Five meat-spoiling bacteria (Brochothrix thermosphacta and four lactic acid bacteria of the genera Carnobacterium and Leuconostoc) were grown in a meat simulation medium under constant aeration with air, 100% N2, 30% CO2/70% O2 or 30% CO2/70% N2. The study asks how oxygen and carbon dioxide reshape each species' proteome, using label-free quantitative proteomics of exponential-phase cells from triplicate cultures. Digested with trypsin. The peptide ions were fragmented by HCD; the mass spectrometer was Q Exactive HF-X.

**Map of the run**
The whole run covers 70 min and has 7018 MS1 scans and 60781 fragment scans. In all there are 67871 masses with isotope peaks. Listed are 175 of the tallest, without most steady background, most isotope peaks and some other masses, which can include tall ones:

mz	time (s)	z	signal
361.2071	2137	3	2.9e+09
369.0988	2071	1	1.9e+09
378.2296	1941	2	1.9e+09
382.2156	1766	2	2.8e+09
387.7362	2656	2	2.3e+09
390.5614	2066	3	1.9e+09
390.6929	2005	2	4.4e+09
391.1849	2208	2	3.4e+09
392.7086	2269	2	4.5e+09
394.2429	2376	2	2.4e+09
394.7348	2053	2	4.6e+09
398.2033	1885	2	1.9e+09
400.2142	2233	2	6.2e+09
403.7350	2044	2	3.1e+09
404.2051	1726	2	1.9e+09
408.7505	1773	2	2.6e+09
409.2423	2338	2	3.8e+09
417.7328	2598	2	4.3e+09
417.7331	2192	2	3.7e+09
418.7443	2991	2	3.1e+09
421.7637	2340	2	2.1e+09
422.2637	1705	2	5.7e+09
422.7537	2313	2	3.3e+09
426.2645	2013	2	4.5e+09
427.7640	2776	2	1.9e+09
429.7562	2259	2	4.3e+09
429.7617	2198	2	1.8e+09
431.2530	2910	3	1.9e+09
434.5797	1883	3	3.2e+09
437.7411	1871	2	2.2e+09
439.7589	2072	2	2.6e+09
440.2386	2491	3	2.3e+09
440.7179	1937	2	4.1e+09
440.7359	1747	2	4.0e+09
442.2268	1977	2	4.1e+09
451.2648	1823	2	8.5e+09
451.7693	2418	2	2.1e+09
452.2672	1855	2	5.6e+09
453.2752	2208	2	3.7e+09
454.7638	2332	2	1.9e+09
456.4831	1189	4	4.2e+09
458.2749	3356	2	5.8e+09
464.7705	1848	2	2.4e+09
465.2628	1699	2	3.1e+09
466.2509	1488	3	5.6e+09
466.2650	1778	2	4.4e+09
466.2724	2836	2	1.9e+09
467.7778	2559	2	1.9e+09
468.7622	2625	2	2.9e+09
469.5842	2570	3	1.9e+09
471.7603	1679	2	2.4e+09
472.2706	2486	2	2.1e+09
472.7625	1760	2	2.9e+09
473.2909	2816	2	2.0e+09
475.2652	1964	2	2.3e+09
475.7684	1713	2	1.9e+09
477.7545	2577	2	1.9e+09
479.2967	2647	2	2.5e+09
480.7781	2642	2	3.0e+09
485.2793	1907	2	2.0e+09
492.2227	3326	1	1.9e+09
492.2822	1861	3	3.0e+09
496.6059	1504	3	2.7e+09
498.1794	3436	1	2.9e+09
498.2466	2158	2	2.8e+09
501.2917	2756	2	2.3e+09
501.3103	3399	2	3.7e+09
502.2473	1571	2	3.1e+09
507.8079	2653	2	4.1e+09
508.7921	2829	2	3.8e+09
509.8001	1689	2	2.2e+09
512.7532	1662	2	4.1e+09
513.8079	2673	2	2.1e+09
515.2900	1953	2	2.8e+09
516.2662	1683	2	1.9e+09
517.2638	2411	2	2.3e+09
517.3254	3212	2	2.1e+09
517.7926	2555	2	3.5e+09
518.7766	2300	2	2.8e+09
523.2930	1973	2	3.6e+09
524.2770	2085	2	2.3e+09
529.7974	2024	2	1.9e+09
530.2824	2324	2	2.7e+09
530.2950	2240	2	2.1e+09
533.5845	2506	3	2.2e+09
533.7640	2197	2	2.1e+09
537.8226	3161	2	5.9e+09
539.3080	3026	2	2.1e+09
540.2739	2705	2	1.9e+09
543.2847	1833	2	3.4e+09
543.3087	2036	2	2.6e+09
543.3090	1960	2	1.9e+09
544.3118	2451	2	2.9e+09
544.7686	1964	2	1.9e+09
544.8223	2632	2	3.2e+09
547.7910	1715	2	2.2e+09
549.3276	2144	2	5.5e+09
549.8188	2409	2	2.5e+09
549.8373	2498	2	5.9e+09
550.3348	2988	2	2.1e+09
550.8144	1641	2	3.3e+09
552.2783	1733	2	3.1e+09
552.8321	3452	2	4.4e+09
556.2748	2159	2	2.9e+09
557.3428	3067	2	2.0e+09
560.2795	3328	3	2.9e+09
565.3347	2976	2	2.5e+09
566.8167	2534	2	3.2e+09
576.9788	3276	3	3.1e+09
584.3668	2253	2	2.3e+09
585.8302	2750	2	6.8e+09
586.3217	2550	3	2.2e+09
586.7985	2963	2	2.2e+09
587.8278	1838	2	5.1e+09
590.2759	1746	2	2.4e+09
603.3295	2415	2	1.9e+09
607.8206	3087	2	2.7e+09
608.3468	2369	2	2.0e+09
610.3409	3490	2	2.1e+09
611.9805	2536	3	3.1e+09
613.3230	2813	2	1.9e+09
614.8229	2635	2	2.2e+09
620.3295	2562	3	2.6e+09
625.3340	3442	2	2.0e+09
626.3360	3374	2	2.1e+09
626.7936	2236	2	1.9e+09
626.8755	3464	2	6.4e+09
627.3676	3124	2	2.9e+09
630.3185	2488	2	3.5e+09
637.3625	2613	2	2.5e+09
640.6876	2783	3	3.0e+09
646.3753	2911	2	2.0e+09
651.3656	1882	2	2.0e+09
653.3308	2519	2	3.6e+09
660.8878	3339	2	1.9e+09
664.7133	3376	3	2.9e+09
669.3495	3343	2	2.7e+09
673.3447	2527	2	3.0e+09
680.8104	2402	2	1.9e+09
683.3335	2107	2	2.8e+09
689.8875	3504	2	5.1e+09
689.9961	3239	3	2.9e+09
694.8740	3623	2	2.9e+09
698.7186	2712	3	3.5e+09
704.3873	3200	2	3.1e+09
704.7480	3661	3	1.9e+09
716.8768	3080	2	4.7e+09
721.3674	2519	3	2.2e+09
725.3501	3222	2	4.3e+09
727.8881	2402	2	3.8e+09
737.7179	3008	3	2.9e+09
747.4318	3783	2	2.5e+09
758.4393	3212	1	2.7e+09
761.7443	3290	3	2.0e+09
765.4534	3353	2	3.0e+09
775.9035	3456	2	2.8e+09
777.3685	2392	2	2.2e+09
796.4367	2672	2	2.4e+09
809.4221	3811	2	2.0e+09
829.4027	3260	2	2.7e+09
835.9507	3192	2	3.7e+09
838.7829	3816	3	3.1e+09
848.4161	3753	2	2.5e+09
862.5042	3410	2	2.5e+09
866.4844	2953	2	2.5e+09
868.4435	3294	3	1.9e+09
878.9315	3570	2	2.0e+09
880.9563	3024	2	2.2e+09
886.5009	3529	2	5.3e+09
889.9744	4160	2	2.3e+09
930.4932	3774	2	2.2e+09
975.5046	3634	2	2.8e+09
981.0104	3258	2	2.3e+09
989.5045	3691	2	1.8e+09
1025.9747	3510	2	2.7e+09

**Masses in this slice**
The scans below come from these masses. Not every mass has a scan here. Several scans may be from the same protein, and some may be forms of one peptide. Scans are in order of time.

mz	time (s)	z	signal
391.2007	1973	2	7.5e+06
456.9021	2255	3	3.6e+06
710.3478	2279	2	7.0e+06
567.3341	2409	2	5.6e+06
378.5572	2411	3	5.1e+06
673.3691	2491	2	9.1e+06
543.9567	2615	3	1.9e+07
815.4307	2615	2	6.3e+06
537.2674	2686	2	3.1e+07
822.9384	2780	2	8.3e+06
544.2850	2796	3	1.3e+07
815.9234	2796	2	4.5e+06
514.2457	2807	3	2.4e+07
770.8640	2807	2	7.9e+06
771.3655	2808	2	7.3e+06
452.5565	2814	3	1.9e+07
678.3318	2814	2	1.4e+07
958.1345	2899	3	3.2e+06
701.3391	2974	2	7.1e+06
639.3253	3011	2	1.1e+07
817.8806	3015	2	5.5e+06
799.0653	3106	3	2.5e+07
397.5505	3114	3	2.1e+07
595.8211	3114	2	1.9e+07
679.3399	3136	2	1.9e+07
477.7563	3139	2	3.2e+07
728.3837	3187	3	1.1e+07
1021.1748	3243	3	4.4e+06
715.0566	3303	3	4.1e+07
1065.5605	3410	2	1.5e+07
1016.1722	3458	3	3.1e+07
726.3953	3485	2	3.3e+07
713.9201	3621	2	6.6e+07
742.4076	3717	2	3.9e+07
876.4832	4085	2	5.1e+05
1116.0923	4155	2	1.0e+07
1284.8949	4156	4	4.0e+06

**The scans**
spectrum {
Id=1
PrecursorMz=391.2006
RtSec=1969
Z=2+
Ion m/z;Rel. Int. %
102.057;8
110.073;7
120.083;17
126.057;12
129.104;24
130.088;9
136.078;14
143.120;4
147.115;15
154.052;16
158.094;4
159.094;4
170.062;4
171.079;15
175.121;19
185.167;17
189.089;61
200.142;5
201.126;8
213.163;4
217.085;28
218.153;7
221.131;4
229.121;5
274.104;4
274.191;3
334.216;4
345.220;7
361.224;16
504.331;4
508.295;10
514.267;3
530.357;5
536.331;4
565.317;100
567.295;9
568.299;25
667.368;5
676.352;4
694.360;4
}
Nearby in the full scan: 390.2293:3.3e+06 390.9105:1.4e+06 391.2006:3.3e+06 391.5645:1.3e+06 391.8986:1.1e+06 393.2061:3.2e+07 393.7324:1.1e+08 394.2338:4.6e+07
Putative peptide: SEGFSVR, probability 0.99
What each peak is:
| m/z | ion |
|---|---|
| 565.32 | y5 |
| 189.09 | a2 |
| 217.09 | b2 |
| 175.12 | y1 |
| 120.08 | F immonium |
| 361.22 | y3 |
| 508.30 | y4 |
| 102.06 | E immonium |
| 676.35 | y6-18 |
| 274.10 | b3 |
| 694.36 | y6 |
| 158.09 | y1-17 |
| 274.19 | y2 |

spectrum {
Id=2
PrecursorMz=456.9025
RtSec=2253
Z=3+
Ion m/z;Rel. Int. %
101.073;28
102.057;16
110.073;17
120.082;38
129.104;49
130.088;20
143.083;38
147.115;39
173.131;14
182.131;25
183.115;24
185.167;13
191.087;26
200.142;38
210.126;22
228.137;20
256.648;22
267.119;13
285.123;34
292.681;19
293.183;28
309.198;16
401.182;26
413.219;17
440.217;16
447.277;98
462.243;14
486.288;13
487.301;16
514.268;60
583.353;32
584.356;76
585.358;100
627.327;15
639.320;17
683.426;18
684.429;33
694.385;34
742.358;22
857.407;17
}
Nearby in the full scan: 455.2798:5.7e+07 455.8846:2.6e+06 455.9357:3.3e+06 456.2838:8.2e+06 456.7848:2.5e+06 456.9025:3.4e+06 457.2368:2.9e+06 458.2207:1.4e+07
Putative peptide: ERDLLDDVKHE, probability 0.99
What each peak is:
| m/z | ion |
|---|---|
| 514.27 | b4 |
| 285.12 | y2 |
| 401.18 | b3 |
| 256.65 | y4^2 |
| 110.07 | H immonium |
| 413.22 | y3 |
| 857.41 | b7 |
| 102.06 | a1 |

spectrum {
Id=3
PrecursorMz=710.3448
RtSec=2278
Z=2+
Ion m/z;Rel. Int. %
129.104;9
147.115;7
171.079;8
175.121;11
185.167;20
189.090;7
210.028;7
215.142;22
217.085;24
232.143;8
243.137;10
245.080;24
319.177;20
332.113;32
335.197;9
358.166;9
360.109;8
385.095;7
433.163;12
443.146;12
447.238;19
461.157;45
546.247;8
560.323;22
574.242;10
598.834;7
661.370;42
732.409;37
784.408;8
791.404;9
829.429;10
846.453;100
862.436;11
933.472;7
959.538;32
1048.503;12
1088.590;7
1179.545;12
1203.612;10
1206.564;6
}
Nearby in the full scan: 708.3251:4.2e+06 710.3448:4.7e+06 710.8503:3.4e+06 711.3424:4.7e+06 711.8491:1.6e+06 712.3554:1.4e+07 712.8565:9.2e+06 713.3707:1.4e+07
Putative peptide: TDDEINATLQSGR, probability 0.90
What each peak is:
| m/z | ion |
|---|---|
| 846.45 | y8 |
| 461.16 | b4 |
| 661.37 | y6 |
| 732.41 | y7 |
| 332.11 | b3 |
| 959.54 | y9 |
| 217.09 | b2 |
| 245.08 | internal-DE |
| 215.14 | internal-TL |
| 560.32 | y5 |
| 319.18 | y3 |
| 447.24 | y4 |
| 433.16 | a4 |
| 443.15 | b4-18 |
| 175.12 | y1 |
| 1203.61 | y11 |
| 829.43 | y8-17 |
| 574.24 | b5 |
| 358.17 | internal-DEI |
| 546.25 | a5 |
| 360.11 | internal-DDE |
| 232.14 | y2 |
| 189.09 | a2 |
| 1088.59 | y10 |
Further peaks fit a co-eluting peptide: EIMDAANDTGASVK, 2+, precursor 711.34. Ions: y1 147.12, b2 243.14, y8 791.40, y9 862.44, y10 933.47, y11 1048.50, y12 1179.55

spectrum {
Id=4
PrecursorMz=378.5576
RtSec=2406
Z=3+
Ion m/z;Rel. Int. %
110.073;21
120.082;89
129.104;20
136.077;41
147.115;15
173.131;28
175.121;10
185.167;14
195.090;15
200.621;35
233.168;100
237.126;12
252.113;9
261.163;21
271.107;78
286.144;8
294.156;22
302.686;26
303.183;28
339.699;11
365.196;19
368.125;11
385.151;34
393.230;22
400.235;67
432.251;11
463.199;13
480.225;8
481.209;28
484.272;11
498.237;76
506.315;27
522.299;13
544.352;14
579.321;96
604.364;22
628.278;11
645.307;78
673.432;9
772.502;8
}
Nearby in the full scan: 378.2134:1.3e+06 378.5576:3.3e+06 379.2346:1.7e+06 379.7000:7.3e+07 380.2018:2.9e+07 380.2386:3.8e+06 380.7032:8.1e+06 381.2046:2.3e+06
Putative peptide: GHVVLLDPAGR, probability 0.99
What each peak is:
| m/z | ion |
|---|---|
| 498.24 | y5-17 |
| 400.24 | y4 |
| 200.62 | y4^2 |
| 303.18 | y3 |
| 506.32 | b5 |
| 393.23 | b4 |
| 294.16 | b3 |
| 110.07 | H immonium |
| 195.09 | b2 |
| 175.12 | y1 |

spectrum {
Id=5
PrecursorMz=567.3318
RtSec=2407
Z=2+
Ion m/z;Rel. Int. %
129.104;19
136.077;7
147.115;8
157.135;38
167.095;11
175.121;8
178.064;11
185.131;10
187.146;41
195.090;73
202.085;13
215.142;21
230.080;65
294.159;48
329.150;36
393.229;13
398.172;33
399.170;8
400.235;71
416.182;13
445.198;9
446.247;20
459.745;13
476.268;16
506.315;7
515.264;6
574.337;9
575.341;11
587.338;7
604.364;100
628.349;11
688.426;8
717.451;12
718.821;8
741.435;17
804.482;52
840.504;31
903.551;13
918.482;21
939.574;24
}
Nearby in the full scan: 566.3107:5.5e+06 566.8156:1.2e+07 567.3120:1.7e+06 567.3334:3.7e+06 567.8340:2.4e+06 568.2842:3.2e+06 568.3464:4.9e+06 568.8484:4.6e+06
Same neutral mass as scan 4, in a different charge state and at about the same time. Recurring here: that scan's b2, b3, b4, b5, y1 and y4.
Putative peptide: GHVVLLDPAGR, probability 0.99
What each peak is:
| m/z | ion |
|---|---|
| 195.09 | b2 |
| 400.24 | y4 |
| 294.16 | b3 |
| 840.50 | y8 |
| 939.57 | y9 |
| 741.44 | y7 |
| 393.23 | b4 |
| 167.10 | a2 |
| 628.35 | y6 |
| 175.12 | y1 |
| 506.32 | b5 |
| 515.26 | y5 |
Further peaks fit a co-eluting peptide: NDVSIPGFRK, 2+, precursor 566.82. Ions: y1 147.12, b2 230.08, b3 329.15, b4 416.18, y5 604.36, y6 717.45, y7 804.48, y8 903.55

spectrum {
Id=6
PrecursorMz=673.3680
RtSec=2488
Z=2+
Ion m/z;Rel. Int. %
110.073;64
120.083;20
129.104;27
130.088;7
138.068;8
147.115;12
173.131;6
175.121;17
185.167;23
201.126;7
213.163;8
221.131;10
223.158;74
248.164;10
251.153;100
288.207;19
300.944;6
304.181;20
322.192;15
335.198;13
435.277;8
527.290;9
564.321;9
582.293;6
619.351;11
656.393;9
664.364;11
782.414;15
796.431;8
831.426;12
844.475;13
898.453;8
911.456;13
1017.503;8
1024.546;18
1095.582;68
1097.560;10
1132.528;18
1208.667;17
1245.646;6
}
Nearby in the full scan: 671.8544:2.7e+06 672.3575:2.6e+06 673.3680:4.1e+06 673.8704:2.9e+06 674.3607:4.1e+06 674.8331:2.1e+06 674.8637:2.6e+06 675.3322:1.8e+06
Putative peptide: HLALEYGNLSTK, probability 0.99
What each peak is:
| m/z | ion |
|---|---|
| 251.15 | b2 |
| 223.16 | a2 |
| 1095.58 | y10 |
| 110.07 | H immonium |
| 129.10 | y1-18 |
| 304.18 | b3-18 |
| 1024.55 | y9 |
| 1208.67 | y11 |
| 782.41 | y7 |
| 322.19 | b3 |
| 911.46 | y8 |
| 335.20 | y3 |
| 147.12 | y1 |
| 664.36 | parent-18^2 |
| 619.35 | y6 |
| 248.16 | y2 |
| 564.32 | b5 |
| 435.28 | b4 |
| 898.45 | b8 |
| 201.13 | internal-LS |
| 130.09 | y1-17 |
| 173.13 | internal-LS-28 |

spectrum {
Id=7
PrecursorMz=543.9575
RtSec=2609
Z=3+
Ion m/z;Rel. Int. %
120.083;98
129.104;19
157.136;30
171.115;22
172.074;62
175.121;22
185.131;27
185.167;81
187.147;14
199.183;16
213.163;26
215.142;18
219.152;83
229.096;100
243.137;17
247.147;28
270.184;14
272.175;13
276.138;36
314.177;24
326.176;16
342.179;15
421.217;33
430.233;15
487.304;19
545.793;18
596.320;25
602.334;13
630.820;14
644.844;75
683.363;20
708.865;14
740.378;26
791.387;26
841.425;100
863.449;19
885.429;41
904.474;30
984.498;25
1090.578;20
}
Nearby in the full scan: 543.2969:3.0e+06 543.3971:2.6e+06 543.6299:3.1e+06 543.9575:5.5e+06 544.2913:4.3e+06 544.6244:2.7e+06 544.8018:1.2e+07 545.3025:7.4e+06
Putative peptide: NGGLPTGGLNFDSKPR, probability 0.99
What each peak is:
| m/z | ion |
|---|---|
| 229.10 | b3 |
| 120.08 | F immonium |
| 644.84 | y12^2 |
| 172.07 | b2 |
| 596.32 | y11^2 |
| 175.12 | y1 |
| 171.12 | internal-GL |
| 1090.58 | y10 |
| 487.30 | y4 |
| 863.45 | y7 |
| 545.79 | y10^2 |
| 342.18 | b4 |
| 602.33 | y5 |
| 272.18 | y2 |

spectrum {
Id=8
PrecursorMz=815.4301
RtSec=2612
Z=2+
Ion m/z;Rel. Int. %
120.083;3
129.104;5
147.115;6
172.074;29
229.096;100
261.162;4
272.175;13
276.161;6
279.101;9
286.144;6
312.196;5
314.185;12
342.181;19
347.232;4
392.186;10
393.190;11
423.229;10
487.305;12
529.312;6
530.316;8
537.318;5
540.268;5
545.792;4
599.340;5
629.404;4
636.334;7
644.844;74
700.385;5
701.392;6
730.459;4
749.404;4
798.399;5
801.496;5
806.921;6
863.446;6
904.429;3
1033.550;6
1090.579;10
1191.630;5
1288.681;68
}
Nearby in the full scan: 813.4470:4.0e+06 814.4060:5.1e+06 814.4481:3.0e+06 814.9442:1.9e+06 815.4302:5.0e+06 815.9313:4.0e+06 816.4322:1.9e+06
The same neutral mass as scan 7, at another charge and at about the same time. The peaks in common include that scan's b3, b4, y2, y4, y7, y10, y10^2 and y12^2.
Putative peptide: NGGLPTGGLNFDSKPR, probability 0.99
What each peak is:
| m/z | ion |
|---|---|
| 229.10 | b3 |
| 644.84 | y12^2 |
| 1288.68 | y12 |
| 172.07 | b2 |
| 342.18 | b4 |
| 272.18 | y2 |
| 487.31 | y4 |
| 314.19 | a4 |
| 1090.58 | y10 |
| 636.33 | y12-17^2 |
| 701.39 | y13^2 |
| 806.92 | parent-17^2 |
| 863.45 | y7 |
| 1033.55 | y9 |
| 1191.63 | y11 |
| 312.20 | internal-LPT |
| 749.40 | y6 |
| 545.79 | y10^2 |
| 120.08 | F immonium |

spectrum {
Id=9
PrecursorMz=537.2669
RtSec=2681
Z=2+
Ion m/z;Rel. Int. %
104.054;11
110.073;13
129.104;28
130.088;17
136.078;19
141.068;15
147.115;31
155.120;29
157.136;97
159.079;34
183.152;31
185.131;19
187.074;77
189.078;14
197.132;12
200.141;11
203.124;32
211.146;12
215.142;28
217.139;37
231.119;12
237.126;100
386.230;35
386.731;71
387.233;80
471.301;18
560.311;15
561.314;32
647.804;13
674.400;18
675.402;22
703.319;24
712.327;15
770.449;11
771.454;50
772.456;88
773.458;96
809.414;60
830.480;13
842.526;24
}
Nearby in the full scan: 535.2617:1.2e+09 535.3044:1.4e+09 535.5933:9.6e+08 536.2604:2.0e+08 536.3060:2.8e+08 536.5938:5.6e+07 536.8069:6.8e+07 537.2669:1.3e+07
Putative peptide: TYGLEDTFK, probability 0.90
What each peak is:
| m/z | ion |
|---|---|
| 237.13 | a2 |
| 809.41 | y7 |
| 147.12 | y1 |
| 129.10 | y1-18 |
| 136.08 | Y immonium |
| 130.09 | y1-17 |

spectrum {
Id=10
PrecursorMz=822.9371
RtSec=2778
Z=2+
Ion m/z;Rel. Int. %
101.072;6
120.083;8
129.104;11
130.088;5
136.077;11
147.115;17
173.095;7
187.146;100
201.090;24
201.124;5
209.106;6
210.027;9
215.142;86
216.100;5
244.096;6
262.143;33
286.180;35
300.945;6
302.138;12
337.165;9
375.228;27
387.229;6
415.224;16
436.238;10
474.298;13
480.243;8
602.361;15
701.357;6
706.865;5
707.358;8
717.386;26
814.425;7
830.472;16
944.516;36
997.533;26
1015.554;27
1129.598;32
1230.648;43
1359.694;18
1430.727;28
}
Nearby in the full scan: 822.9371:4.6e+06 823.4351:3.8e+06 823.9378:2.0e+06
Putative peptide: TLAETNANLDQVIDK, probability 0.99
What each peak is:
| m/z | ion |
|---|---|
| 187.15 | a2 |
| 215.14 | b2 |
| 1230.65 | y11 |
| 944.52 | y8 |
| 286.18 | b3 |
| 262.14 | y2 |
| 1129.60 | y10 |
| 1430.73 | y13 |
| 375.23 | y3 |
| 1015.55 | y9 |
| 717.39 | y6 |
| 201.09 | internal-AE |
| 1359.69 | y12 |
| 147.12 | y1 |
| 830.47 | y7 |
| 415.22 | b4 |
| 602.36 | y5 |
| 474.30 | y4 |
| 302.14 | internal-AET |
| 129.10 | y1-18 |
| 707.36 | y13-17^2 |
| 173.10 | internal-AE-28 |
| 814.43 | parent-17^2 |
| 101.07 | Q immonium |
| 387.23 | a4 |
| 244.10 | internal-DQ |
| 701.36 | b7 |
| 706.87 | y13-18^2 |
| 216.10 | internal-TN |
| 130.09 | y1-17 |

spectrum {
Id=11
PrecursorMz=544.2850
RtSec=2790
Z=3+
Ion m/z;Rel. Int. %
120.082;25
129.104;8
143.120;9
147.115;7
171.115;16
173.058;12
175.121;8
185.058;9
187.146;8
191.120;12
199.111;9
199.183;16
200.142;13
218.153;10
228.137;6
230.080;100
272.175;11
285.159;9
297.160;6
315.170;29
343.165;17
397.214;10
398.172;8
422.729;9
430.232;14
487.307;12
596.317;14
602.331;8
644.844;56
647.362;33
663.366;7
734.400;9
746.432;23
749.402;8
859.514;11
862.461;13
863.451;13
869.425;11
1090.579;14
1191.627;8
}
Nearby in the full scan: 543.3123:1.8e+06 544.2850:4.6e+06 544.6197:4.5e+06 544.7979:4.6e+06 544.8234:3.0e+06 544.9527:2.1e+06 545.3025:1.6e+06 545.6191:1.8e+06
Compared with scan 7, the neutral mass is about 0.98 Da heavier. Recurring here: that scan's y1, y2, y4, y5, y7, y10, y11^2 and y12^2. Moved by the same mass: that scan's b2 to 173.06, b3 to 230.08, b4 to 343.17.
Putative peptide: N[Deamidated]GGLPTGGLNFDSKPR, probability 0.98
What each peak is:
| m/z | ion |
|---|---|
| 230.08 | b3 |
| 644.84 | y12^2 |
| 315.17 | a4 |
| 120.08 | F immonium |
| 343.17 | b4 |
| 171.12 | internal-GL |
| 596.32 | y11^2 |
| 1090.58 | y10 |
| 863.45 | y7 |
| 200.14 | internal-LN-28 |
| 173.06 | b2 |
| 487.31 | y4 |
| 272.18 | y2 |
| 143.12 | internal-GL-28 |
| 199.11 | internal-PT |
| 285.16 | internal-GLN |
| 749.40 | y6 |
| 175.12 | y1 |
| 602.33 | y5 |
| 1191.63 | y11 |
| 228.14 | internal-LN |

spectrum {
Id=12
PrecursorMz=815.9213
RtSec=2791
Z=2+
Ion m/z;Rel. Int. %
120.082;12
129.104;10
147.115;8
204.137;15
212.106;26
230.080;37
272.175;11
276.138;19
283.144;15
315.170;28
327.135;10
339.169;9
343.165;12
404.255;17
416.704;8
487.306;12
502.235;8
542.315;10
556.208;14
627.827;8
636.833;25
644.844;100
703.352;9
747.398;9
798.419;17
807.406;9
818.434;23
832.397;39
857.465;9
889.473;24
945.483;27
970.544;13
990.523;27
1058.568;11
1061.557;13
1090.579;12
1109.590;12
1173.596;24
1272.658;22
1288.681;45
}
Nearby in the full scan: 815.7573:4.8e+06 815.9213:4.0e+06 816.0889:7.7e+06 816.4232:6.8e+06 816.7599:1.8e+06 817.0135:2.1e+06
Same neutral mass as scan 11, in a different charge state and at about the same time. The peaks in common include scan 11's b3, b4, y2, y4, y10 and y12^2.
Putative peptide: N[Deamidated]GGLPTGGLNFDSKPR, probability 0.75
What each peak is:
| m/z | ion |
|---|---|
| 644.84 | y12^2 |
| 1288.68 | y12 |
| 230.08 | b3 |
| 315.17 | a4 |
| 1090.58 | y10 |
| 343.17 | b4 |
| 120.08 | F immonium |
| 487.31 | y4 |
| 272.18 | y2 |
| 807.41 | parent-17^2 |

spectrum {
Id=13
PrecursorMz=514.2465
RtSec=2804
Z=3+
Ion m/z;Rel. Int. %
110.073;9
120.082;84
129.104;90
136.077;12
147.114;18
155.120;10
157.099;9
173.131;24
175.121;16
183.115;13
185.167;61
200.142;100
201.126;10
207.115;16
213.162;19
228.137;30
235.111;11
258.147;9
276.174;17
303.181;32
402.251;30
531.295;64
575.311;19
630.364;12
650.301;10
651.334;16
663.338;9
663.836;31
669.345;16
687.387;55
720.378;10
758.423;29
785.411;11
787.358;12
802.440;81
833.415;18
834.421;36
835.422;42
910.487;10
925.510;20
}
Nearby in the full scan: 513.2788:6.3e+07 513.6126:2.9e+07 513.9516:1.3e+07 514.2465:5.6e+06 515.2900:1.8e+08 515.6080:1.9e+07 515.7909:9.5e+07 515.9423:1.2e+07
Putative peptide: FSVAYWHTMDQR, probability 0.90
What each peak is:
| m/z | ion |
|---|---|
| 120.08 | F immonium |
| 303.18 | y2 |
| 175.12 | y1 |
| 207.12 | a2 |
| 787.36 | y6 |
| 136.08 | Y immonium |
| 235.11 | b2 |
| 650.30 | y5 |
| 110.07 | H immonium |
Further peaks fit a co-eluting peptide: LM[Oxidation]HGLTLAGVELNR, 3+, precursor 513.96. Ions: y3 402.25, y4 531.30, y5 630.36, b6 669.35, y6 687.39, y7 758.42, b9 910.49

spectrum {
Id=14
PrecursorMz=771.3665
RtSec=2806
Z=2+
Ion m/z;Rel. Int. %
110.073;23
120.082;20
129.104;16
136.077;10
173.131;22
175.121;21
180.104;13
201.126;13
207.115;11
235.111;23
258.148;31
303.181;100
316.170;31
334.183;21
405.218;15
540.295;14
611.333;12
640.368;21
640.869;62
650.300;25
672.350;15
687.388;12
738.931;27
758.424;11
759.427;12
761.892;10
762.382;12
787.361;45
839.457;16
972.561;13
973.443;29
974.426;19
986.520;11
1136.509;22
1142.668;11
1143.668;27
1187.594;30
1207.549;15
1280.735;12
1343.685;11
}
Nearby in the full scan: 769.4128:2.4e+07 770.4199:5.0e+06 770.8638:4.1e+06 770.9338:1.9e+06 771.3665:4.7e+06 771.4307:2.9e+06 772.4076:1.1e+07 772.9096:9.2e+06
Putative peptide: FSVAYWHTMDQR as its M+1 isotope, probability 0.99
What each peak is:
| m/z | ion |
|---|---|
| 303.18 | y2 |
| 787.36 | y6 |
| 258.15 | internal-SVA |
| 316.17 | b3-18 |
| 973.44 | y7 |
| 650.30 | y5 |
| 110.07 | H immonium |
| 235.11 | b2 |
| 1136.51 | y8 |
| 175.12 | y1 |
| 334.18 | b3 |
| 120.08 | F immonium |
| 405.22 | b4 |
| 1207.55 | y9 |
| 207.12 | a2 |
| 136.08 | Y immonium |

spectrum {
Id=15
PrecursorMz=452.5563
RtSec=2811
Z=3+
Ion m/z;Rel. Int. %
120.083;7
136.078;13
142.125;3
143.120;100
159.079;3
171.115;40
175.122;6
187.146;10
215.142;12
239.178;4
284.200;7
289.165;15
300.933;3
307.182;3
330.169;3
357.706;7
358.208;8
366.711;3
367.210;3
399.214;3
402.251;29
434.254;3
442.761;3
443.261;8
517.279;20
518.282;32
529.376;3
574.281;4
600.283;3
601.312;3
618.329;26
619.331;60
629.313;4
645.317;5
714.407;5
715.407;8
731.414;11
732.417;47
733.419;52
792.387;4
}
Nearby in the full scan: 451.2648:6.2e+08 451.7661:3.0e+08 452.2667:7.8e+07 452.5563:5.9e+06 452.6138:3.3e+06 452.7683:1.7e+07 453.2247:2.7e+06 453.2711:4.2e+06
Putative peptide: TGIEYFAFHDR, probability 0.90
What each peak is:
| m/z | ion |
|---|---|
| 136.08 | Y immonium |
| 120.08 | F immonium |
| 175.12 | y1 |
| 645.32 | y5 |
| 574.28 | y4 |
| 792.39 | y6 |
| 159.08 | b2 |

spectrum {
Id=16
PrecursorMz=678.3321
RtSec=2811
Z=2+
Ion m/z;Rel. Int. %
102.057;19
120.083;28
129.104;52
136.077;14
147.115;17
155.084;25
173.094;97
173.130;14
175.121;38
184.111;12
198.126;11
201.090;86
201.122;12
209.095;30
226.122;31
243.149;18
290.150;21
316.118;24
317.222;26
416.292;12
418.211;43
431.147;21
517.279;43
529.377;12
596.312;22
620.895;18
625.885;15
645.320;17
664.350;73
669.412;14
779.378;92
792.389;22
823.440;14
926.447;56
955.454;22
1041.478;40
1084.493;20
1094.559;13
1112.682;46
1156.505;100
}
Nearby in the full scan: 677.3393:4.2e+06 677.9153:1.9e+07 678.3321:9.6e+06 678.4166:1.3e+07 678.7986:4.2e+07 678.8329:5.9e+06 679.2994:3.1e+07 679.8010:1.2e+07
The same neutral mass as scan 15, in a different charge state and at about the same time. Shared peaks include scan 15's y1, y5 and y6.
Putative peptide: TGIEYFAFHDR, probability 0.90
What each peak is:
| m/z | ion |
|---|---|
| 175.12 | y1 |
| 120.08 | F immonium |
| 792.39 | y6 |
| 955.45 | y7 |
| 290.15 | y2 |
| 1084.49 | y8 |
| 102.06 | E immonium |
| 645.32 | y5 |
| 136.08 | Y immonium |
Further peaks fit a co-eluting peptide: NKGGQDLILVGIK, 2+, precursor 677.92. Ions: y1 147.12, b2 243.15, y3 317.22, y4 416.29, y5 529.38, y11 1112.68

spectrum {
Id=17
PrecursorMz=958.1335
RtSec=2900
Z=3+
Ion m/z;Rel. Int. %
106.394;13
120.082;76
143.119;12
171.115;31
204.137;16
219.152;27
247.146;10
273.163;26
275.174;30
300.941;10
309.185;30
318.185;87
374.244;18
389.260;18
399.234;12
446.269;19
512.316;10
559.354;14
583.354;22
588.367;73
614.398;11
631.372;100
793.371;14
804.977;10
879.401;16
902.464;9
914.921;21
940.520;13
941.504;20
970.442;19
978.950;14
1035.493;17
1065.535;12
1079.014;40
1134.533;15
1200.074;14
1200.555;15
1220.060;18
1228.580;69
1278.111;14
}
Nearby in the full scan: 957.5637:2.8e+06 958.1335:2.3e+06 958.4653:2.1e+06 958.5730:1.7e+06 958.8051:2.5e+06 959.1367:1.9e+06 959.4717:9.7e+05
Putative peptide: VAFVGNQSLQAGDGYHYYNADEVVAGK, probability 0.99
What each peak is:
| m/z | ion |
|---|---|
| 318.19 | b3 |
| 120.08 | F immonium |
| 1079.01 | y20^2 |
| 171.12 | b2 |
| 275.17 | y3 |
| 219.15 | internal-FV-28 |
| 914.92 | y17^2 |
| 970.44 | y18-17^2 |
| 374.24 | y4 |
| 1220.06 | y23-17^2 |
| 1035.49 | y19^2 |
| 204.14 | y2 |
| 879.40 | y16^2 |
| 1134.53 | y21-17^2 |
| 1278.11 | y24^2 |
| 978.95 | y18^2 |
| 793.37 | y14^2 |
| 143.12 | a2 |
| 1065.54 | y10 |
| 247.15 | internal-FV |
| 902.46 | y9 |

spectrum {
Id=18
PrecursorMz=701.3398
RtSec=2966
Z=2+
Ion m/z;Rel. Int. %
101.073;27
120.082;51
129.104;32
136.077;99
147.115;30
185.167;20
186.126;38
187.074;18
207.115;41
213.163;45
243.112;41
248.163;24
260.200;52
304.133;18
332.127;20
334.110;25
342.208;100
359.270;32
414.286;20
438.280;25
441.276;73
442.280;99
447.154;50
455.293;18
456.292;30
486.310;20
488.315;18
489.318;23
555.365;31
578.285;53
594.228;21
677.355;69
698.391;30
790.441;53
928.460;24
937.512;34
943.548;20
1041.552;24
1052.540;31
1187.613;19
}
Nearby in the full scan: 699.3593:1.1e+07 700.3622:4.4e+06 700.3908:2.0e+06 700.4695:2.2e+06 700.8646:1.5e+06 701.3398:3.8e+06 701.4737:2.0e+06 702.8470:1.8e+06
Putative peptide: EGYDFLVNTDTK, probability 0.99
What each peak is:
| m/z | ion |
|---|---|
| 136.08 | Y immonium |
| 677.36 | y6 |
| 578.29 | y5 |
| 790.44 | y7 |
| 120.08 | F immonium |
| 447.15 | b4-18 |
| 937.51 | y8 |
| 129.10 | y1-18 |
| 1052.54 | y9 |
| 147.12 | y1 |
| 248.16 | y2 |
| 594.23 | b5-18 |
| 332.13 | b3-18 |
| 187.07 | b2 |

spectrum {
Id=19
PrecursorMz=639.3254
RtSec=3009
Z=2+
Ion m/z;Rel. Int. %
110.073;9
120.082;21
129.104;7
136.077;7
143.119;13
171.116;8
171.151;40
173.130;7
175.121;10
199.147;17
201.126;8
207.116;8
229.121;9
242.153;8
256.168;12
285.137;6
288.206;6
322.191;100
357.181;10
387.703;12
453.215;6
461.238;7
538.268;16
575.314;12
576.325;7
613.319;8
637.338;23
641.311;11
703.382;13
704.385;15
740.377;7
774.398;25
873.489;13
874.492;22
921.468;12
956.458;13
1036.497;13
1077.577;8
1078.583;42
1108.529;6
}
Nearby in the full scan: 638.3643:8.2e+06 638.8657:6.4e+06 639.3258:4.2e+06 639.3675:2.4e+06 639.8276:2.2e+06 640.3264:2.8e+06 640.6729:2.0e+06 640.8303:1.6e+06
Putative peptide: GALDFHVTDFR, probability 0.99
What each peak is:
| m/z | ion |
|---|---|
| 322.19 | y2 |
| 774.40 | y6 |
| 637.34 | y5 |
| 120.08 | F immonium |
| 538.27 | y4 |
| 1036.50 | y8 |
| 956.46 | b9 |
| 921.47 | y7 |
| 387.70 | y6^2 |
| 641.31 | b6 |
| 175.12 | y1 |
| 357.18 | b4 |
| 110.07 | H immonium |
| 229.12 | internal-LD |
| 242.15 | b3 |
| 613.32 | a6 |
| 201.13 | internal-VT |
| 740.38 | b7 |
| 173.13 | internal-VT-28 |
| 461.24 | y7^2 |
| 285.14 | internal-FH |
| 453.22 | internal-HVTD |
Further peaks fit a co-eluting peptide: VVGFGIQSAELR, 2+, precursor 638.36. Ions: b2 199.15, b3 256.17, y2 288.21, y6 703.38, y8 873.49, y10 1077.58

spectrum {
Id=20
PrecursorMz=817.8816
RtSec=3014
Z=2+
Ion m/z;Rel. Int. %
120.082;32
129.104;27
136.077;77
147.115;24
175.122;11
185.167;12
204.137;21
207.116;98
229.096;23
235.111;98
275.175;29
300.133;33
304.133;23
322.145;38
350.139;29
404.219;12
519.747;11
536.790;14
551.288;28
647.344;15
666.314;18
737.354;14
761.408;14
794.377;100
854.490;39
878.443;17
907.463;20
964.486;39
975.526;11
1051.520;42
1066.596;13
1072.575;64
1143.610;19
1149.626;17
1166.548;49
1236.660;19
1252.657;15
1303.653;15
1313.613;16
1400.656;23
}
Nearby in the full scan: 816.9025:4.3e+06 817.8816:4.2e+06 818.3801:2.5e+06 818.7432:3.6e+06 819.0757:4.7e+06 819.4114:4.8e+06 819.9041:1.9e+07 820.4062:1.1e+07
Putative peptide: YASFDSGIGADFEAGK, probability 0.99
What each peak is:
| m/z | ion |
|---|---|
| 794.38 | y8 |
| 207.12 | a2 |
| 235.11 | b2 |
| 136.08 | Y immonium |
| 1166.55 | y12 |
| 1051.52 | y11 |
| 964.49 | y10 |
| 322.15 | b3 |
| 120.08 | F immonium |
| 350.14 | internal-SFD |
| 275.18 | y3 |
| 551.29 | y5 |
| 129.10 | y1-18 |
| 147.12 | y1 |
| 304.13 | b3-18 |
| 1400.66 | y14 |
| 204.14 | y2 |
| 907.46 | y9 |
| 666.31 | y6 |
| 1313.61 | y13 |
| 737.35 | y7 |
| 404.22 | y4 |

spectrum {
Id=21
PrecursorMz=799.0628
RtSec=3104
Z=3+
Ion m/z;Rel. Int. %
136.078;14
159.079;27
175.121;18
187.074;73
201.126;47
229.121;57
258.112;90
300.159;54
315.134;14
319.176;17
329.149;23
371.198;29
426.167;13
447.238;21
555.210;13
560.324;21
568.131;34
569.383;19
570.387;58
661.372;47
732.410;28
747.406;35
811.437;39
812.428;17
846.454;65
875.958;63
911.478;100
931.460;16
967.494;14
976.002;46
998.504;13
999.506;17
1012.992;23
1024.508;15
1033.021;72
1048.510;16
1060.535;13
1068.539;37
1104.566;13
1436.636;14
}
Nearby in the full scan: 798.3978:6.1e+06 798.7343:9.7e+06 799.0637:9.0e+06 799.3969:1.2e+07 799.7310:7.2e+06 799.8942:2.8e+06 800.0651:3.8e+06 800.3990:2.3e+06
Compared with scan 3, the neutral mass is about 975.49 Da heavier. The peaks in common include scan 3's y1, y3, y4, y5, y6, y7 and y8. Shifted by that mass: that scan's b4 to 1436.64 (b13 here).
Putative peptide: DLAAYAENKTDDEINATLQSGR, probability 0.99
What each peak is:
| m/z | ion |
|---|---|
| 846.45 | y8 |
| 229.12 | b2 |
| 300.16 | b3 |
| 201.13 | a2 |
| 661.37 | y6 |
| 371.20 | b4 |
| 732.41 | y7 |
| 1012.99 | y18^2 |
| 560.32 | y5 |
| 447.24 | y4 |
| 175.12 | y1 |
| 319.18 | y3 |
| 931.46 | y17^2 |
| 1048.51 | y19^2 |
| 136.08 | Y immonium |
| 1436.64 | b13 |
| 315.13 | internal-AEN |

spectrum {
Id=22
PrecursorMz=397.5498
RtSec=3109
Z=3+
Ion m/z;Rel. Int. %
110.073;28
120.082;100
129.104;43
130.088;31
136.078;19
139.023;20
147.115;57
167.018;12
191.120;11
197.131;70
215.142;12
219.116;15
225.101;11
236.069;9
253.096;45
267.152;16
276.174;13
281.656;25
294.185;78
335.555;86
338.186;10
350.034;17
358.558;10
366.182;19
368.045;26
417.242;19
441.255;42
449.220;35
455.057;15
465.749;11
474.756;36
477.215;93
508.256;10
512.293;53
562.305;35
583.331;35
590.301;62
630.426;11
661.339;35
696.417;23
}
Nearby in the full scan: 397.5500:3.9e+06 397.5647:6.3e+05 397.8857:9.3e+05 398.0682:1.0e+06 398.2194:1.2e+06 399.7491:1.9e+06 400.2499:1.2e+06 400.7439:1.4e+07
Putative peptide: ELDHIAAFFK, probability 0.99
What each peak is:
| m/z | ion |
|---|---|
| 120.08 | F immonium |
| 477.22 | b4-18 |
| 294.19 | y2 |
| 590.30 | b5-18 |
| 147.12 | y1 |
| 512.29 | y4 |
| 253.10 | internal-DH |
| 129.10 | y1-18 |
| 441.26 | y3 |
| 474.76 | y8^2 |
| 661.34 | b6-18 |
| 583.33 | y5 |
| 130.09 | y1-17 |
| 110.07 | H immonium |
| 696.42 | y6 |
| 417.24 | y7^2 |
| 366.18 | internal-LDH |
| 219.12 | internal-AF |
| 276.17 | y2-18 |
| 215.14 | a2 |
| 465.75 | y8-18^2 |
| 191.12 | internal-AF-28 |
| 225.10 | internal-DH-28 |

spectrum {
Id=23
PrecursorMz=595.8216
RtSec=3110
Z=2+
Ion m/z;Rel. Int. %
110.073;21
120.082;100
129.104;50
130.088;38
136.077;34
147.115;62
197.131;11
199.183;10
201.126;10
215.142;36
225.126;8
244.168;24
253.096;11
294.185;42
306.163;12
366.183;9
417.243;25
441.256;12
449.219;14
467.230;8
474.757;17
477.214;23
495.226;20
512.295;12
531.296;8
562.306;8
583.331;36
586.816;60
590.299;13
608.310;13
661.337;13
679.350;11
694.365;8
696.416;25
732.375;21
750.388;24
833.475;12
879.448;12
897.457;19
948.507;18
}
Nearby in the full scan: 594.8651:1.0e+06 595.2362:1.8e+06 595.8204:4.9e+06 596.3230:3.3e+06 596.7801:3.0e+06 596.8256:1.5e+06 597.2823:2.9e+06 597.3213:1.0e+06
Same neutral mass as scan 22, in a different charge state and at about the same time. Recurring here: that scan's y1, y2, y3, y4, y5, y6, y7^2 and y8^2.
Putative peptide: ELDHIAAFFK, probability 0.99
What each peak is:
| m/z | ion |
|---|---|
| 120.08 | F immonium |
| 147.12 | y1 |
| 586.82 | parent-18^2 |
| 129.10 | y1-18 |
| 294.19 | y2 |
| 130.09 | y1-17 |
| 215.14 | a2 |
| 583.33 | y5 |
| 417.24 | y7^2 |
| 696.42 | y6 |
| 750.39 | b7 |
| 477.21 | b4-18 |
| 110.07 | H immonium |
| 732.38 | b7-18 |
| 495.23 | b4 |
| 897.46 | b8 |
| 948.51 | y8 |
| 474.76 | y8^2 |
| 661.34 | b6-18 |
| 590.30 | b5-18 |
| 608.31 | b5 |
| 879.45 | b8-18 |
| 441.26 | y3 |
| 512.30 | y4 |
| 833.48 | y7 |
| 253.10 | internal-DH |
| 679.35 | b6 |
| 366.18 | internal-LDH |
| 225.13 | b2-18 |
| 467.23 | a4 |
| 531.30 | y9^2 |

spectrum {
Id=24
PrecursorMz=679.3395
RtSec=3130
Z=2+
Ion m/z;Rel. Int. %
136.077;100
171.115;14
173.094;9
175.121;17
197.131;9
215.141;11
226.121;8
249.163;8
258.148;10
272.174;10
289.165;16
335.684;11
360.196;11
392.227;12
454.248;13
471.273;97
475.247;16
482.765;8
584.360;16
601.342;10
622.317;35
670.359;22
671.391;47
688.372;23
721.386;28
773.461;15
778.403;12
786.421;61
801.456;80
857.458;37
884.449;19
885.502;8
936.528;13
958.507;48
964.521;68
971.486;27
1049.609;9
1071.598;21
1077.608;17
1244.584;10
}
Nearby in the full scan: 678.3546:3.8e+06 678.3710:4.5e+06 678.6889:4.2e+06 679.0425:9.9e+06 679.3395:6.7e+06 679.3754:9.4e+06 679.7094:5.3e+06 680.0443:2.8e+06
Putative peptide: LGSESYVFWGGR, probability 0.99
What each peak is:
| m/z | ion |
|---|---|
| 136.08 | Y immonium |
| 622.32 | y5 |
| 721.39 | y6 |
| 971.49 | y8 |
| 884.45 | y7 |
| 175.12 | y1 |
| 475.25 | y4 |
| 289.17 | y3 |
| 171.12 | b2 |
| 1244.58 | y11 |
| 258.15 | b3 |
Further peaks fit a co-eluting peptide: RETTISLYLTADSLPQAR, 3+, precursor 679.04. Ions: y4 471.27, y5 584.36, b5 601.34, y6 671.39, b6 688.37, y7 786.42, b7 801.46, y8 857.46, y9 958.51, b8 964.52, y10 1071.60, b9 1077.61

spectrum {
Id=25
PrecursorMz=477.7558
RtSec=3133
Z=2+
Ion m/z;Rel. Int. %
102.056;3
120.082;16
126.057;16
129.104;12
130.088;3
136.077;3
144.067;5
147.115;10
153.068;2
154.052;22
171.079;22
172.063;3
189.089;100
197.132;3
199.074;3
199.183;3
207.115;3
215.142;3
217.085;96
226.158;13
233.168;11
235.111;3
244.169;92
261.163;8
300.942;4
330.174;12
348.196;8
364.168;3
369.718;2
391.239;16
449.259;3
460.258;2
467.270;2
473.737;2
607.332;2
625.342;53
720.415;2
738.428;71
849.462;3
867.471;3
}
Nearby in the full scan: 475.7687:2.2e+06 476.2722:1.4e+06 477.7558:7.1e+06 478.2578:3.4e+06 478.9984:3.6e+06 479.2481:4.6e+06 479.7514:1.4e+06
Putative peptide: SELFSFPK, probability 0.99
What each peak is:
| m/z | ion |
|---|---|
| 189.09 | a2 |
| 217.09 | b2 |
| 244.17 | y2 |
| 738.43 | y6 |
| 625.34 | y5 |
| 120.08 | F immonium |
| 391.24 | y3 |
| 226.16 | y2-18 |
| 330.17 | b3 |
| 129.10 | y1-18 |
| 233.17 | internal-LF-28 |
| 147.12 | y1 |
| 348.20 | internal-LFS |
| 261.16 | internal-LF |
| 102.06 | E immonium |
| 235.11 | internal-FS |
| 867.47 | y7 |
| 849.46 | y7-18 |
| 130.09 | y1-17 |
| 199.07 | b2-18 |
| 207.12 | internal-FS-28 |
| 460.26 | y4-18 |
| 607.33 | y5-18 |
| 720.42 | y6-18 |
| 369.72 | y6^2 |

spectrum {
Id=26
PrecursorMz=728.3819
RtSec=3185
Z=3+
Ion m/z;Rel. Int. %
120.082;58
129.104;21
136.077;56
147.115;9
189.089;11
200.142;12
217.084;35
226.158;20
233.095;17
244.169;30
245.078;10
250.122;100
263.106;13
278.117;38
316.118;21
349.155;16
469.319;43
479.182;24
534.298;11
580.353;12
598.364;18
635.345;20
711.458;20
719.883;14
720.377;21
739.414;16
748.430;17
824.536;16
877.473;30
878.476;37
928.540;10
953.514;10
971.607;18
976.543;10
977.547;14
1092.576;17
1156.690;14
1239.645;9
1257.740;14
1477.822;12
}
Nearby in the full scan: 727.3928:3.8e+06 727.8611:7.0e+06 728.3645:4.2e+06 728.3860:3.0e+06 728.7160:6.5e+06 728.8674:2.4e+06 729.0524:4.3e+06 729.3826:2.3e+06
Putative peptide: NYADEIGYTGQFLIEPKPK, probability 0.99
What each peak is:
| m/z | ion |
|---|---|
| 250.12 | a2 |
| 120.08 | F immonium |
| 136.08 | Y immonium |
| 469.32 | y4 |
| 278.12 | b2 |
| 244.17 | y2 |
| 129.10 | y1-18 |
| 316.12 | internal-ADE |
| 226.16 | y2-18 |
| 598.36 | y5 |
| 971.61 | y8 |
| 349.16 | b3 |
| 824.54 | y7 |
| 739.41 | y13^2 |
| 1156.69 | y10 |
| 1257.74 | y11 |
| 580.35 | y5-18 |
| 1477.82 | y13 |
| 953.51 | y17^2 |
| 245.08 | internal-DE |
| 147.12 | y1 |
Further peaks fit a co-eluting peptide: TDFDVELTSAGTAK, 2+, precursor 727.86. Ions: b2 217.08, b4 479.18, y6 534.30, y7 635.35, y8 748.43, y9 877.47, y10 976.54

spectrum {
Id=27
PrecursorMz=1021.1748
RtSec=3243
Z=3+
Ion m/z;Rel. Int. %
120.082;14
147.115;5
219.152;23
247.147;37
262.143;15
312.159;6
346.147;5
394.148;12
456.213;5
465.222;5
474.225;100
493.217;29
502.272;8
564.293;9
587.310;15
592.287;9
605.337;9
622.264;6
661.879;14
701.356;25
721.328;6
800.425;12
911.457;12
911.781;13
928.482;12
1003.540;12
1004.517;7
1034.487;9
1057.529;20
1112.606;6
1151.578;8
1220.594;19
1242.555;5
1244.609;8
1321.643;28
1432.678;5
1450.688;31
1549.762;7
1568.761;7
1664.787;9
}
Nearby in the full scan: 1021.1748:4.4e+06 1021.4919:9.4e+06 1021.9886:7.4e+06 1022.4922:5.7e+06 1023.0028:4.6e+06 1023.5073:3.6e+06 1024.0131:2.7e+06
Putative peptide: LTDPFGEGTATRPWDIEGDPNTM[Oxidation]AAALAK, probability 0.60
What each peak is:
| m/z | ion |
|---|---|
| 120.08 | F immonium |
| 1003.54 | y10 |
| 1244.61 | y24^2 |
| 502.27 | y10^2 |
| 1151.58 | y22^2 |
| 312.16 | b3-18 |
| 147.12 | y1 |
Further peaks fit a co-eluting peptide: VFMDVETYEQVNLPDDK, 2+, precursor 1021.49. Ions: b2 247.15, y2 262.14, y4 474.23, b4 493.22, y5 587.31, b5 592.29, y6 701.36, b6 721.33, y7 800.43, y8 928.48, y9 1057.53, y10 1220.59, b10 1242.56, y11 1321.64, y12 1450.69, y13 1549.76, b13 1568.76, y14 1664.79

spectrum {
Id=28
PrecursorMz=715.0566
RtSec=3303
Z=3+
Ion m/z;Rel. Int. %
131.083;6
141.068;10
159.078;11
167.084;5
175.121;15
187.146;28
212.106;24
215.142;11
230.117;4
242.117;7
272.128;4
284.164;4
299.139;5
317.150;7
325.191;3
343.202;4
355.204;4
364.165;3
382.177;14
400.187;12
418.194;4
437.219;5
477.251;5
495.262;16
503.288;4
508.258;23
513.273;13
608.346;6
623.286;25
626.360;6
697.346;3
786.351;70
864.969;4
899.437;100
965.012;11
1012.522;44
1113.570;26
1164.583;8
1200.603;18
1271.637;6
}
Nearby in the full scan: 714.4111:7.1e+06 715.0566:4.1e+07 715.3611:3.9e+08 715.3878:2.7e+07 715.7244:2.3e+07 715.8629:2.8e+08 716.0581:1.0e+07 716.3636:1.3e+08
Putative peptide: TLAETNANLDQVIDKIEQK, probability 0.60
What each peak is:
| m/z | ion |
|---|---|
| 1012.52 | y18-18^2 |
| 187.15 | a2 |
| 215.14 | b2 |
| 965.01 | y17^2 |
| 864.97 | y15^2 |

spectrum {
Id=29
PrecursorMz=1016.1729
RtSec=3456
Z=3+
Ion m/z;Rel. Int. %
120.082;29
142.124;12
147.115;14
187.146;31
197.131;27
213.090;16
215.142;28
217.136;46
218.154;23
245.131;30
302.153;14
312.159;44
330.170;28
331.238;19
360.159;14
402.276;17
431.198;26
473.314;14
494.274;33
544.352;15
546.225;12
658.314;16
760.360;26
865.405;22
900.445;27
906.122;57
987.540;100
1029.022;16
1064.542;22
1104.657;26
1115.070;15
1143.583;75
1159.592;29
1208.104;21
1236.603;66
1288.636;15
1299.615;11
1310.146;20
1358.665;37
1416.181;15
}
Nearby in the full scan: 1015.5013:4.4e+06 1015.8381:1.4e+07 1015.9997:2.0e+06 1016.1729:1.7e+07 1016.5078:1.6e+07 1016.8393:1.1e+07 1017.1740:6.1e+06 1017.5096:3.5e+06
Putative peptide: LTDPFGEGTATRPWDIEGDPNTMAAALAK as its M+1 isotope, probability 0.99
What each peak is:
| m/z | ion |
|---|---|
| 987.54 | y10 |
| 1143.58 | y22^2 |
| 1236.60 | y24^2 |
| 906.12 | y26^3 |
| 217.14 | internal-PF-28 |
| 312.16 | b3-18 |
| 1358.67 | y26^2 |
| 494.27 | y10^2 |
| 187.15 | a2 |
| 245.13 | internal-PF |
| 120.08 | F immonium |
| 1159.59 | y12 |
| 330.17 | b3 |
| 215.14 | b2 |
| 900.45 | y17^2 |
| 197.13 | b2-18 |
| 760.36 | b7 |
| 431.20 | internal-PFGE |
| 218.15 | y2 |
| 1064.54 | y20^2 |
| 1208.10 | y23^2 |
| 1310.15 | y25^2 |
| 331.24 | y3 |
| 402.28 | y4 |
| 213.09 | internal-DP |
| 1029.02 | y19^2 |
| 1416.18 | y27^2 |
| 1115.07 | y21^2 |
| 1288.64 | y13 |
| 544.35 | y6 |
| 302.15 | internal-PFG |
| 473.31 | y5 |
| 147.12 | y1 |
| 360.16 | internal-DPF |

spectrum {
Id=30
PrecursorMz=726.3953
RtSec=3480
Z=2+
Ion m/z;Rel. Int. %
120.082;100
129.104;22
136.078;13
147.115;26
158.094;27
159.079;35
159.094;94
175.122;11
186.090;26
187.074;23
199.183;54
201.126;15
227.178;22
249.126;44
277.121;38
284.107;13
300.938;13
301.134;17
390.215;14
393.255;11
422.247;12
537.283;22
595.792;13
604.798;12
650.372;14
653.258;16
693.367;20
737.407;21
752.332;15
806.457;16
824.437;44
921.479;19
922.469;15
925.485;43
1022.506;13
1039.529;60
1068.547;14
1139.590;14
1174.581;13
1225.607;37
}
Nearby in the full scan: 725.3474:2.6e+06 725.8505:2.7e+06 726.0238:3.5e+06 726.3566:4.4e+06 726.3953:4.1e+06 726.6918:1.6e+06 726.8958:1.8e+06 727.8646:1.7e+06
Putative peptide: LLWNTSSLFTNR, probability 0.99
What each peak is:
| m/z | ion |
|---|---|
| 120.08 | F immonium |
| 159.09 | W immonium |
| 1039.53 | y9 |
| 199.18 | a2 |
| 249.13 | internal-FT |
| 824.44 | y7 |
| 925.49 | y8 |
| 1225.61 | y10 |
| 158.09 | y1-17 |
| 537.28 | y4 |
| 227.18 | b2 |
| 737.41 | y6 |
| 301.13 | internal-WN |
| 201.13 | internal-SL |
| 390.22 | y3 |
| 650.37 | y5 |
| 1022.51 | y9-17 |
| 604.80 | y10-17^2 |
| 175.12 | y1 |

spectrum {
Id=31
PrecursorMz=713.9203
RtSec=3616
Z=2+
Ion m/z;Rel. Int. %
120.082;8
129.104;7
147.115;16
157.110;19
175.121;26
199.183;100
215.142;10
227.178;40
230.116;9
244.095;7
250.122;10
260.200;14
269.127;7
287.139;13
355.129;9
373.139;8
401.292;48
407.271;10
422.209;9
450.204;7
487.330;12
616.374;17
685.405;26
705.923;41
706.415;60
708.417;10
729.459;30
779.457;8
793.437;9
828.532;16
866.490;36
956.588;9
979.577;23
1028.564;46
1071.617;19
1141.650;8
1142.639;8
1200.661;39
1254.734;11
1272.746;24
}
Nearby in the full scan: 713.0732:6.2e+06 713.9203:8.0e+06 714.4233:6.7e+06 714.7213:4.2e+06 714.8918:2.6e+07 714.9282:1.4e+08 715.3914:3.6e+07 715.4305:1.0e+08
Putative peptide: LIEDQVIENILK, probability 0.99
What each peak is:
| m/z | ion |
|---|---|
| 199.18 | a2 |
| 227.18 | b2 |
| 1200.66 | y10 |
| 729.46 | y6 |
| 1071.62 | y9 |
| 616.37 | y5 |
| 147.12 | y1 |
| 828.53 | y7 |
| 260.20 | y2 |
| 487.33 | y4 |
| 956.59 | y8 |
| 355.13 | internal-EDQ-18 |
| 373.14 | internal-EDQ |
| 129.10 | y1-18 |
Further peaks fit a co-eluting peptide: ATNYLSAGMIFLK, 2+, precursor 714.89. Ions: b3 287.14, y3 407.27, b4 450.20, y6 708.42, y7 779.46, y8 866.49, y9 979.58, y10 1142.64

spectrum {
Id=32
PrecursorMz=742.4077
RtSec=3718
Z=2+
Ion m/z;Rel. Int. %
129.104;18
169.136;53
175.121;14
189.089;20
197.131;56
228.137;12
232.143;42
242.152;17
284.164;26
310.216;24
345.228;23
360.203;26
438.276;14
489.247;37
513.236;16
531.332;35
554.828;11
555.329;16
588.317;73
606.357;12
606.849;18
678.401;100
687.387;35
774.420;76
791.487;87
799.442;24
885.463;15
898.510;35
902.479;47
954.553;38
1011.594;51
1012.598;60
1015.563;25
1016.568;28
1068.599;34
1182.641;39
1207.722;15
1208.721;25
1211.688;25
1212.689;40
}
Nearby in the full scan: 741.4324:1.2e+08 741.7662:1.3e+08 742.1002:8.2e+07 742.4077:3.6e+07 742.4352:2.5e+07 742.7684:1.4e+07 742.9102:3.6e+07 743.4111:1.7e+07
Putative peptide: STLNNYIFSVLGR, probability 0.99
What each peak is:
| m/z | ion |
|---|---|
| 678.40 | y6 |
| 791.49 | y7 |
| 232.14 | y2 |
| 1182.64 | y10 |
| 954.55 | y8 |
| 531.33 | y5 |
| 1068.60 | y9 |
| 284.16 | b3-18 |
| 345.23 | y3 |
| 189.09 | b2 |
| 513.24 | b5-17 |
| 175.12 | y1 |
Further peaks fit a co-eluting peptide: KISNIQDVLPVLQSVVEQGR, 3+, precursor 741.43. Ions: y3 360.20, y4 489.25, y5 588.32, y6 687.39, y7 774.42, b7 799.44, b8 898.51, y8 902.48, b9 1011.59, y9 1015.56, b11 1207.72, y11 1211.69

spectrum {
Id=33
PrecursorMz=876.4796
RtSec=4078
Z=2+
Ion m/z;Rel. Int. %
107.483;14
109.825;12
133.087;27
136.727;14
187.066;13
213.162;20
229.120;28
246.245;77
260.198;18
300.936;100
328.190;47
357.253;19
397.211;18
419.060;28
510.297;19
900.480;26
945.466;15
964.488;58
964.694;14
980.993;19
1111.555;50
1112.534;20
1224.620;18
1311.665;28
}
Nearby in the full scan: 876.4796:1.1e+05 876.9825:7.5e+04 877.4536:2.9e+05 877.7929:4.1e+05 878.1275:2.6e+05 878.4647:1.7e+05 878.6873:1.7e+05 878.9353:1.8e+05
Putative peptide: IDVLSLFPDM[Oxidation]FTPLK, probability 0.99
What each peak is:
| m/z | ion |
|---|---|
| 964.49 | y8 |
| 1111.56 | y9 |
| 328.19 | b3 |
| 1311.67 | y11 |
| 229.12 | b2 |
| 213.16 | internal-VL |
| 510.30 | b5-18 |
| 357.25 | y3 |
| 260.20 | y2 |

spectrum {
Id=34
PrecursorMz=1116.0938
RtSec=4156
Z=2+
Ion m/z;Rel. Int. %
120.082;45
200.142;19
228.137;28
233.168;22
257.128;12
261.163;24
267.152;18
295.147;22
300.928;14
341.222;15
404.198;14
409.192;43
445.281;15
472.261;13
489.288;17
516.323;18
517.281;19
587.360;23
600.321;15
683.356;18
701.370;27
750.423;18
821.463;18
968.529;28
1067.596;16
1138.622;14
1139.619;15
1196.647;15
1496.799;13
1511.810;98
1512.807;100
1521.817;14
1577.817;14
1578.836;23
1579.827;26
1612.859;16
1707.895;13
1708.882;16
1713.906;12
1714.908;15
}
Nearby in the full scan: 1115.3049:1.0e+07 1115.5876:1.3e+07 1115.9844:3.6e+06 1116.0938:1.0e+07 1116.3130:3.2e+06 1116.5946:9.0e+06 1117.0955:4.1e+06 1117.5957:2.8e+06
Putative peptide: FLAGGATTPFAEVFAYAAGQIK as its M+1 isotope, probability 0.99
What each peak is:
| m/z | ion |
|---|---|
| 1512.81 | y14 M+1 |
| 1511.81 | y14 |
| 120.08 | F immonium |
| 968.53 | y9 |
| 701.37 | b8-18 |
| 261.16 | b2 |
| 587.36 | y6 |
| 233.17 | a2 |
| 517.28 | b6 |
| 516.32 | y5 |
| 750.42 | y7 |
| 821.46 | y8 |
| 489.29 | a6 |
| 1067.60 | y10 |
| 1612.86 | y15 |
| 445.28 | y4 |
| 600.32 | b7-18 |
| 1196.65 | y11 |
| 1714.91 | y16 M+1 |
| 1713.91 | y16 |
| 257.13 | internal-AGQ |

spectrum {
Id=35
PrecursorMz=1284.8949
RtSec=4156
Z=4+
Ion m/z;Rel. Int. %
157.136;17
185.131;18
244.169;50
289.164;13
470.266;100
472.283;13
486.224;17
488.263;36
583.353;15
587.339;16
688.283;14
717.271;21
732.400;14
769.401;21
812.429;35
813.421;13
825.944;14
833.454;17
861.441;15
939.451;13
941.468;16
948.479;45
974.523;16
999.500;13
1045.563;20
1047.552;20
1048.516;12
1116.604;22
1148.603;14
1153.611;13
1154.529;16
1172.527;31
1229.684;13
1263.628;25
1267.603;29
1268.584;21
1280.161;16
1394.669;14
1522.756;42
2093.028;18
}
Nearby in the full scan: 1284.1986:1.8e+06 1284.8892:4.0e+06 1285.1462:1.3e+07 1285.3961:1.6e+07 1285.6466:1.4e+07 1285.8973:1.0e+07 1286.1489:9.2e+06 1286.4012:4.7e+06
Putative peptide: no reliable match

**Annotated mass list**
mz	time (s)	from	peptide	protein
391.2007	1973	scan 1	SEGFSVR	UPF0397 protein KII88_08360 (A0AB35G0N5)
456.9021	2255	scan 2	ERDLLDDVKHE	trmD
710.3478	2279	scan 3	TDDEINATLQSGR	xylA
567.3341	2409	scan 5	GHVVLLDPAGR	trmD
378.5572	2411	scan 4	GHVVLLDPAGR	trmD
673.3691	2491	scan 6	HLALEYGNLSTK	UPF0397 protein KII88_08360 (A0AB35G0N5)
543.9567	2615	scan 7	NGGLPTGGLNFDSKPR	xylA
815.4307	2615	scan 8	NGGLPTGGLNFDSKPR	xylA
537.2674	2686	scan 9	TYGLEDTFK	xylA
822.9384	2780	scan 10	TLAETNANLDQVIDK	xylA
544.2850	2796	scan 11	N[Deamidated]GGLPTGGLNFDSKPR	xylA
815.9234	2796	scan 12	N[Deamidated]GGLPTGGLNFDSKPR (uncertain)	xylA, if the peptide is right
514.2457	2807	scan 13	FSVAYWHTMDQR	xylA
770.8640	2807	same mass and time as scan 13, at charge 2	FSVAYWHTMDQR	xylA
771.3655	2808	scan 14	FSVAYWHTMDQR as its M+1 isotope	xylA
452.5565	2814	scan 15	TGIEYFAFHDR	xylA
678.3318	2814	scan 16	TGIEYFAFHDR	xylA
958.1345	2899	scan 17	VAFVGNQSLQAGDGYHYYNADEVVAGK	xylA
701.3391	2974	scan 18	EGYDFLVNTDTK	xylA
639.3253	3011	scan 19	GALDFHVTDFR	trmD
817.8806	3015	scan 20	YASFDSGIGADFEAGK	xylA
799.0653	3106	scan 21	DLAAYAENKTDDEINATLQSGR	xylA
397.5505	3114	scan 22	ELDHIAAFFK	xylA
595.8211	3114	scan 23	ELDHIAAFFK	xylA
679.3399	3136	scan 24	LGSESYVFWGGR	xylA
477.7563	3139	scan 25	SELFSFPK	xylA
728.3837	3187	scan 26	NYADEIGYTGQFLIEPKPK	xylA
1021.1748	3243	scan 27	LTDPFGEGTATRPWDIEGDPNTM[Oxidation]AAALAK (uncertain)	xylA, if the peptide is right
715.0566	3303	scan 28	TLAETNANLDQVIDKIEQK (uncertain)	xylA, if the peptide is right
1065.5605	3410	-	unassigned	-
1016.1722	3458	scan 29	LTDPFGEGTATRPWDIEGDPNTMAAALAK as its M+1 isotope	xylA
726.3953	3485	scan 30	LLWNTSSLFTNR	xylA
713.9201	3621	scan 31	LIEDQVIENILK	xylA
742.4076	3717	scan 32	STLNNYIFSVLGR	xylA
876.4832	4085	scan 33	IDVLSLFPDM[Oxidation]FTPLK	trmD
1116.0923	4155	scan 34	FLAGGATTPFAEVFAYAAGQIK as its M+1 isotope	xylA
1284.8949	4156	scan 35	unassigned	-

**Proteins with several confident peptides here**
- Scans 1 and 6: 2 peptides of UPF0397 protein KII88_08360 (KII88_08360, A0AB35G0N5). These scans cover residues 7-13 and 102-113 of its 188 residues.
- Scans 2, 4, 5, 19 and 33: 4 peptides of tRNA (guanine-N(1)-)-methyltransferase (trmD, A0ABM9V1U8). These scans cover residues 3-17, 28-38, 81-91 and 231-241 of its 241 residues.
- Scans 3, 7, 8, 9, 10, 11, 13, 14, 15, 16, 17, 18, 20, 21, 22, 23, 24, 25, 26, 29, 30, 31, 32 and 34: 19 peptides of Xylose isomerase (xylA, A0ABS7V105). These scans cover residues 2-36, 44-84, 95-105, 113-127, 139-150, 152-173, 182-205, 207-216, 220-238, 258-266, 330-345, 375-386, 389-404, 409-430 and 436-448 of its 448 residues. Scans 12, 27 and 28 may belong here too.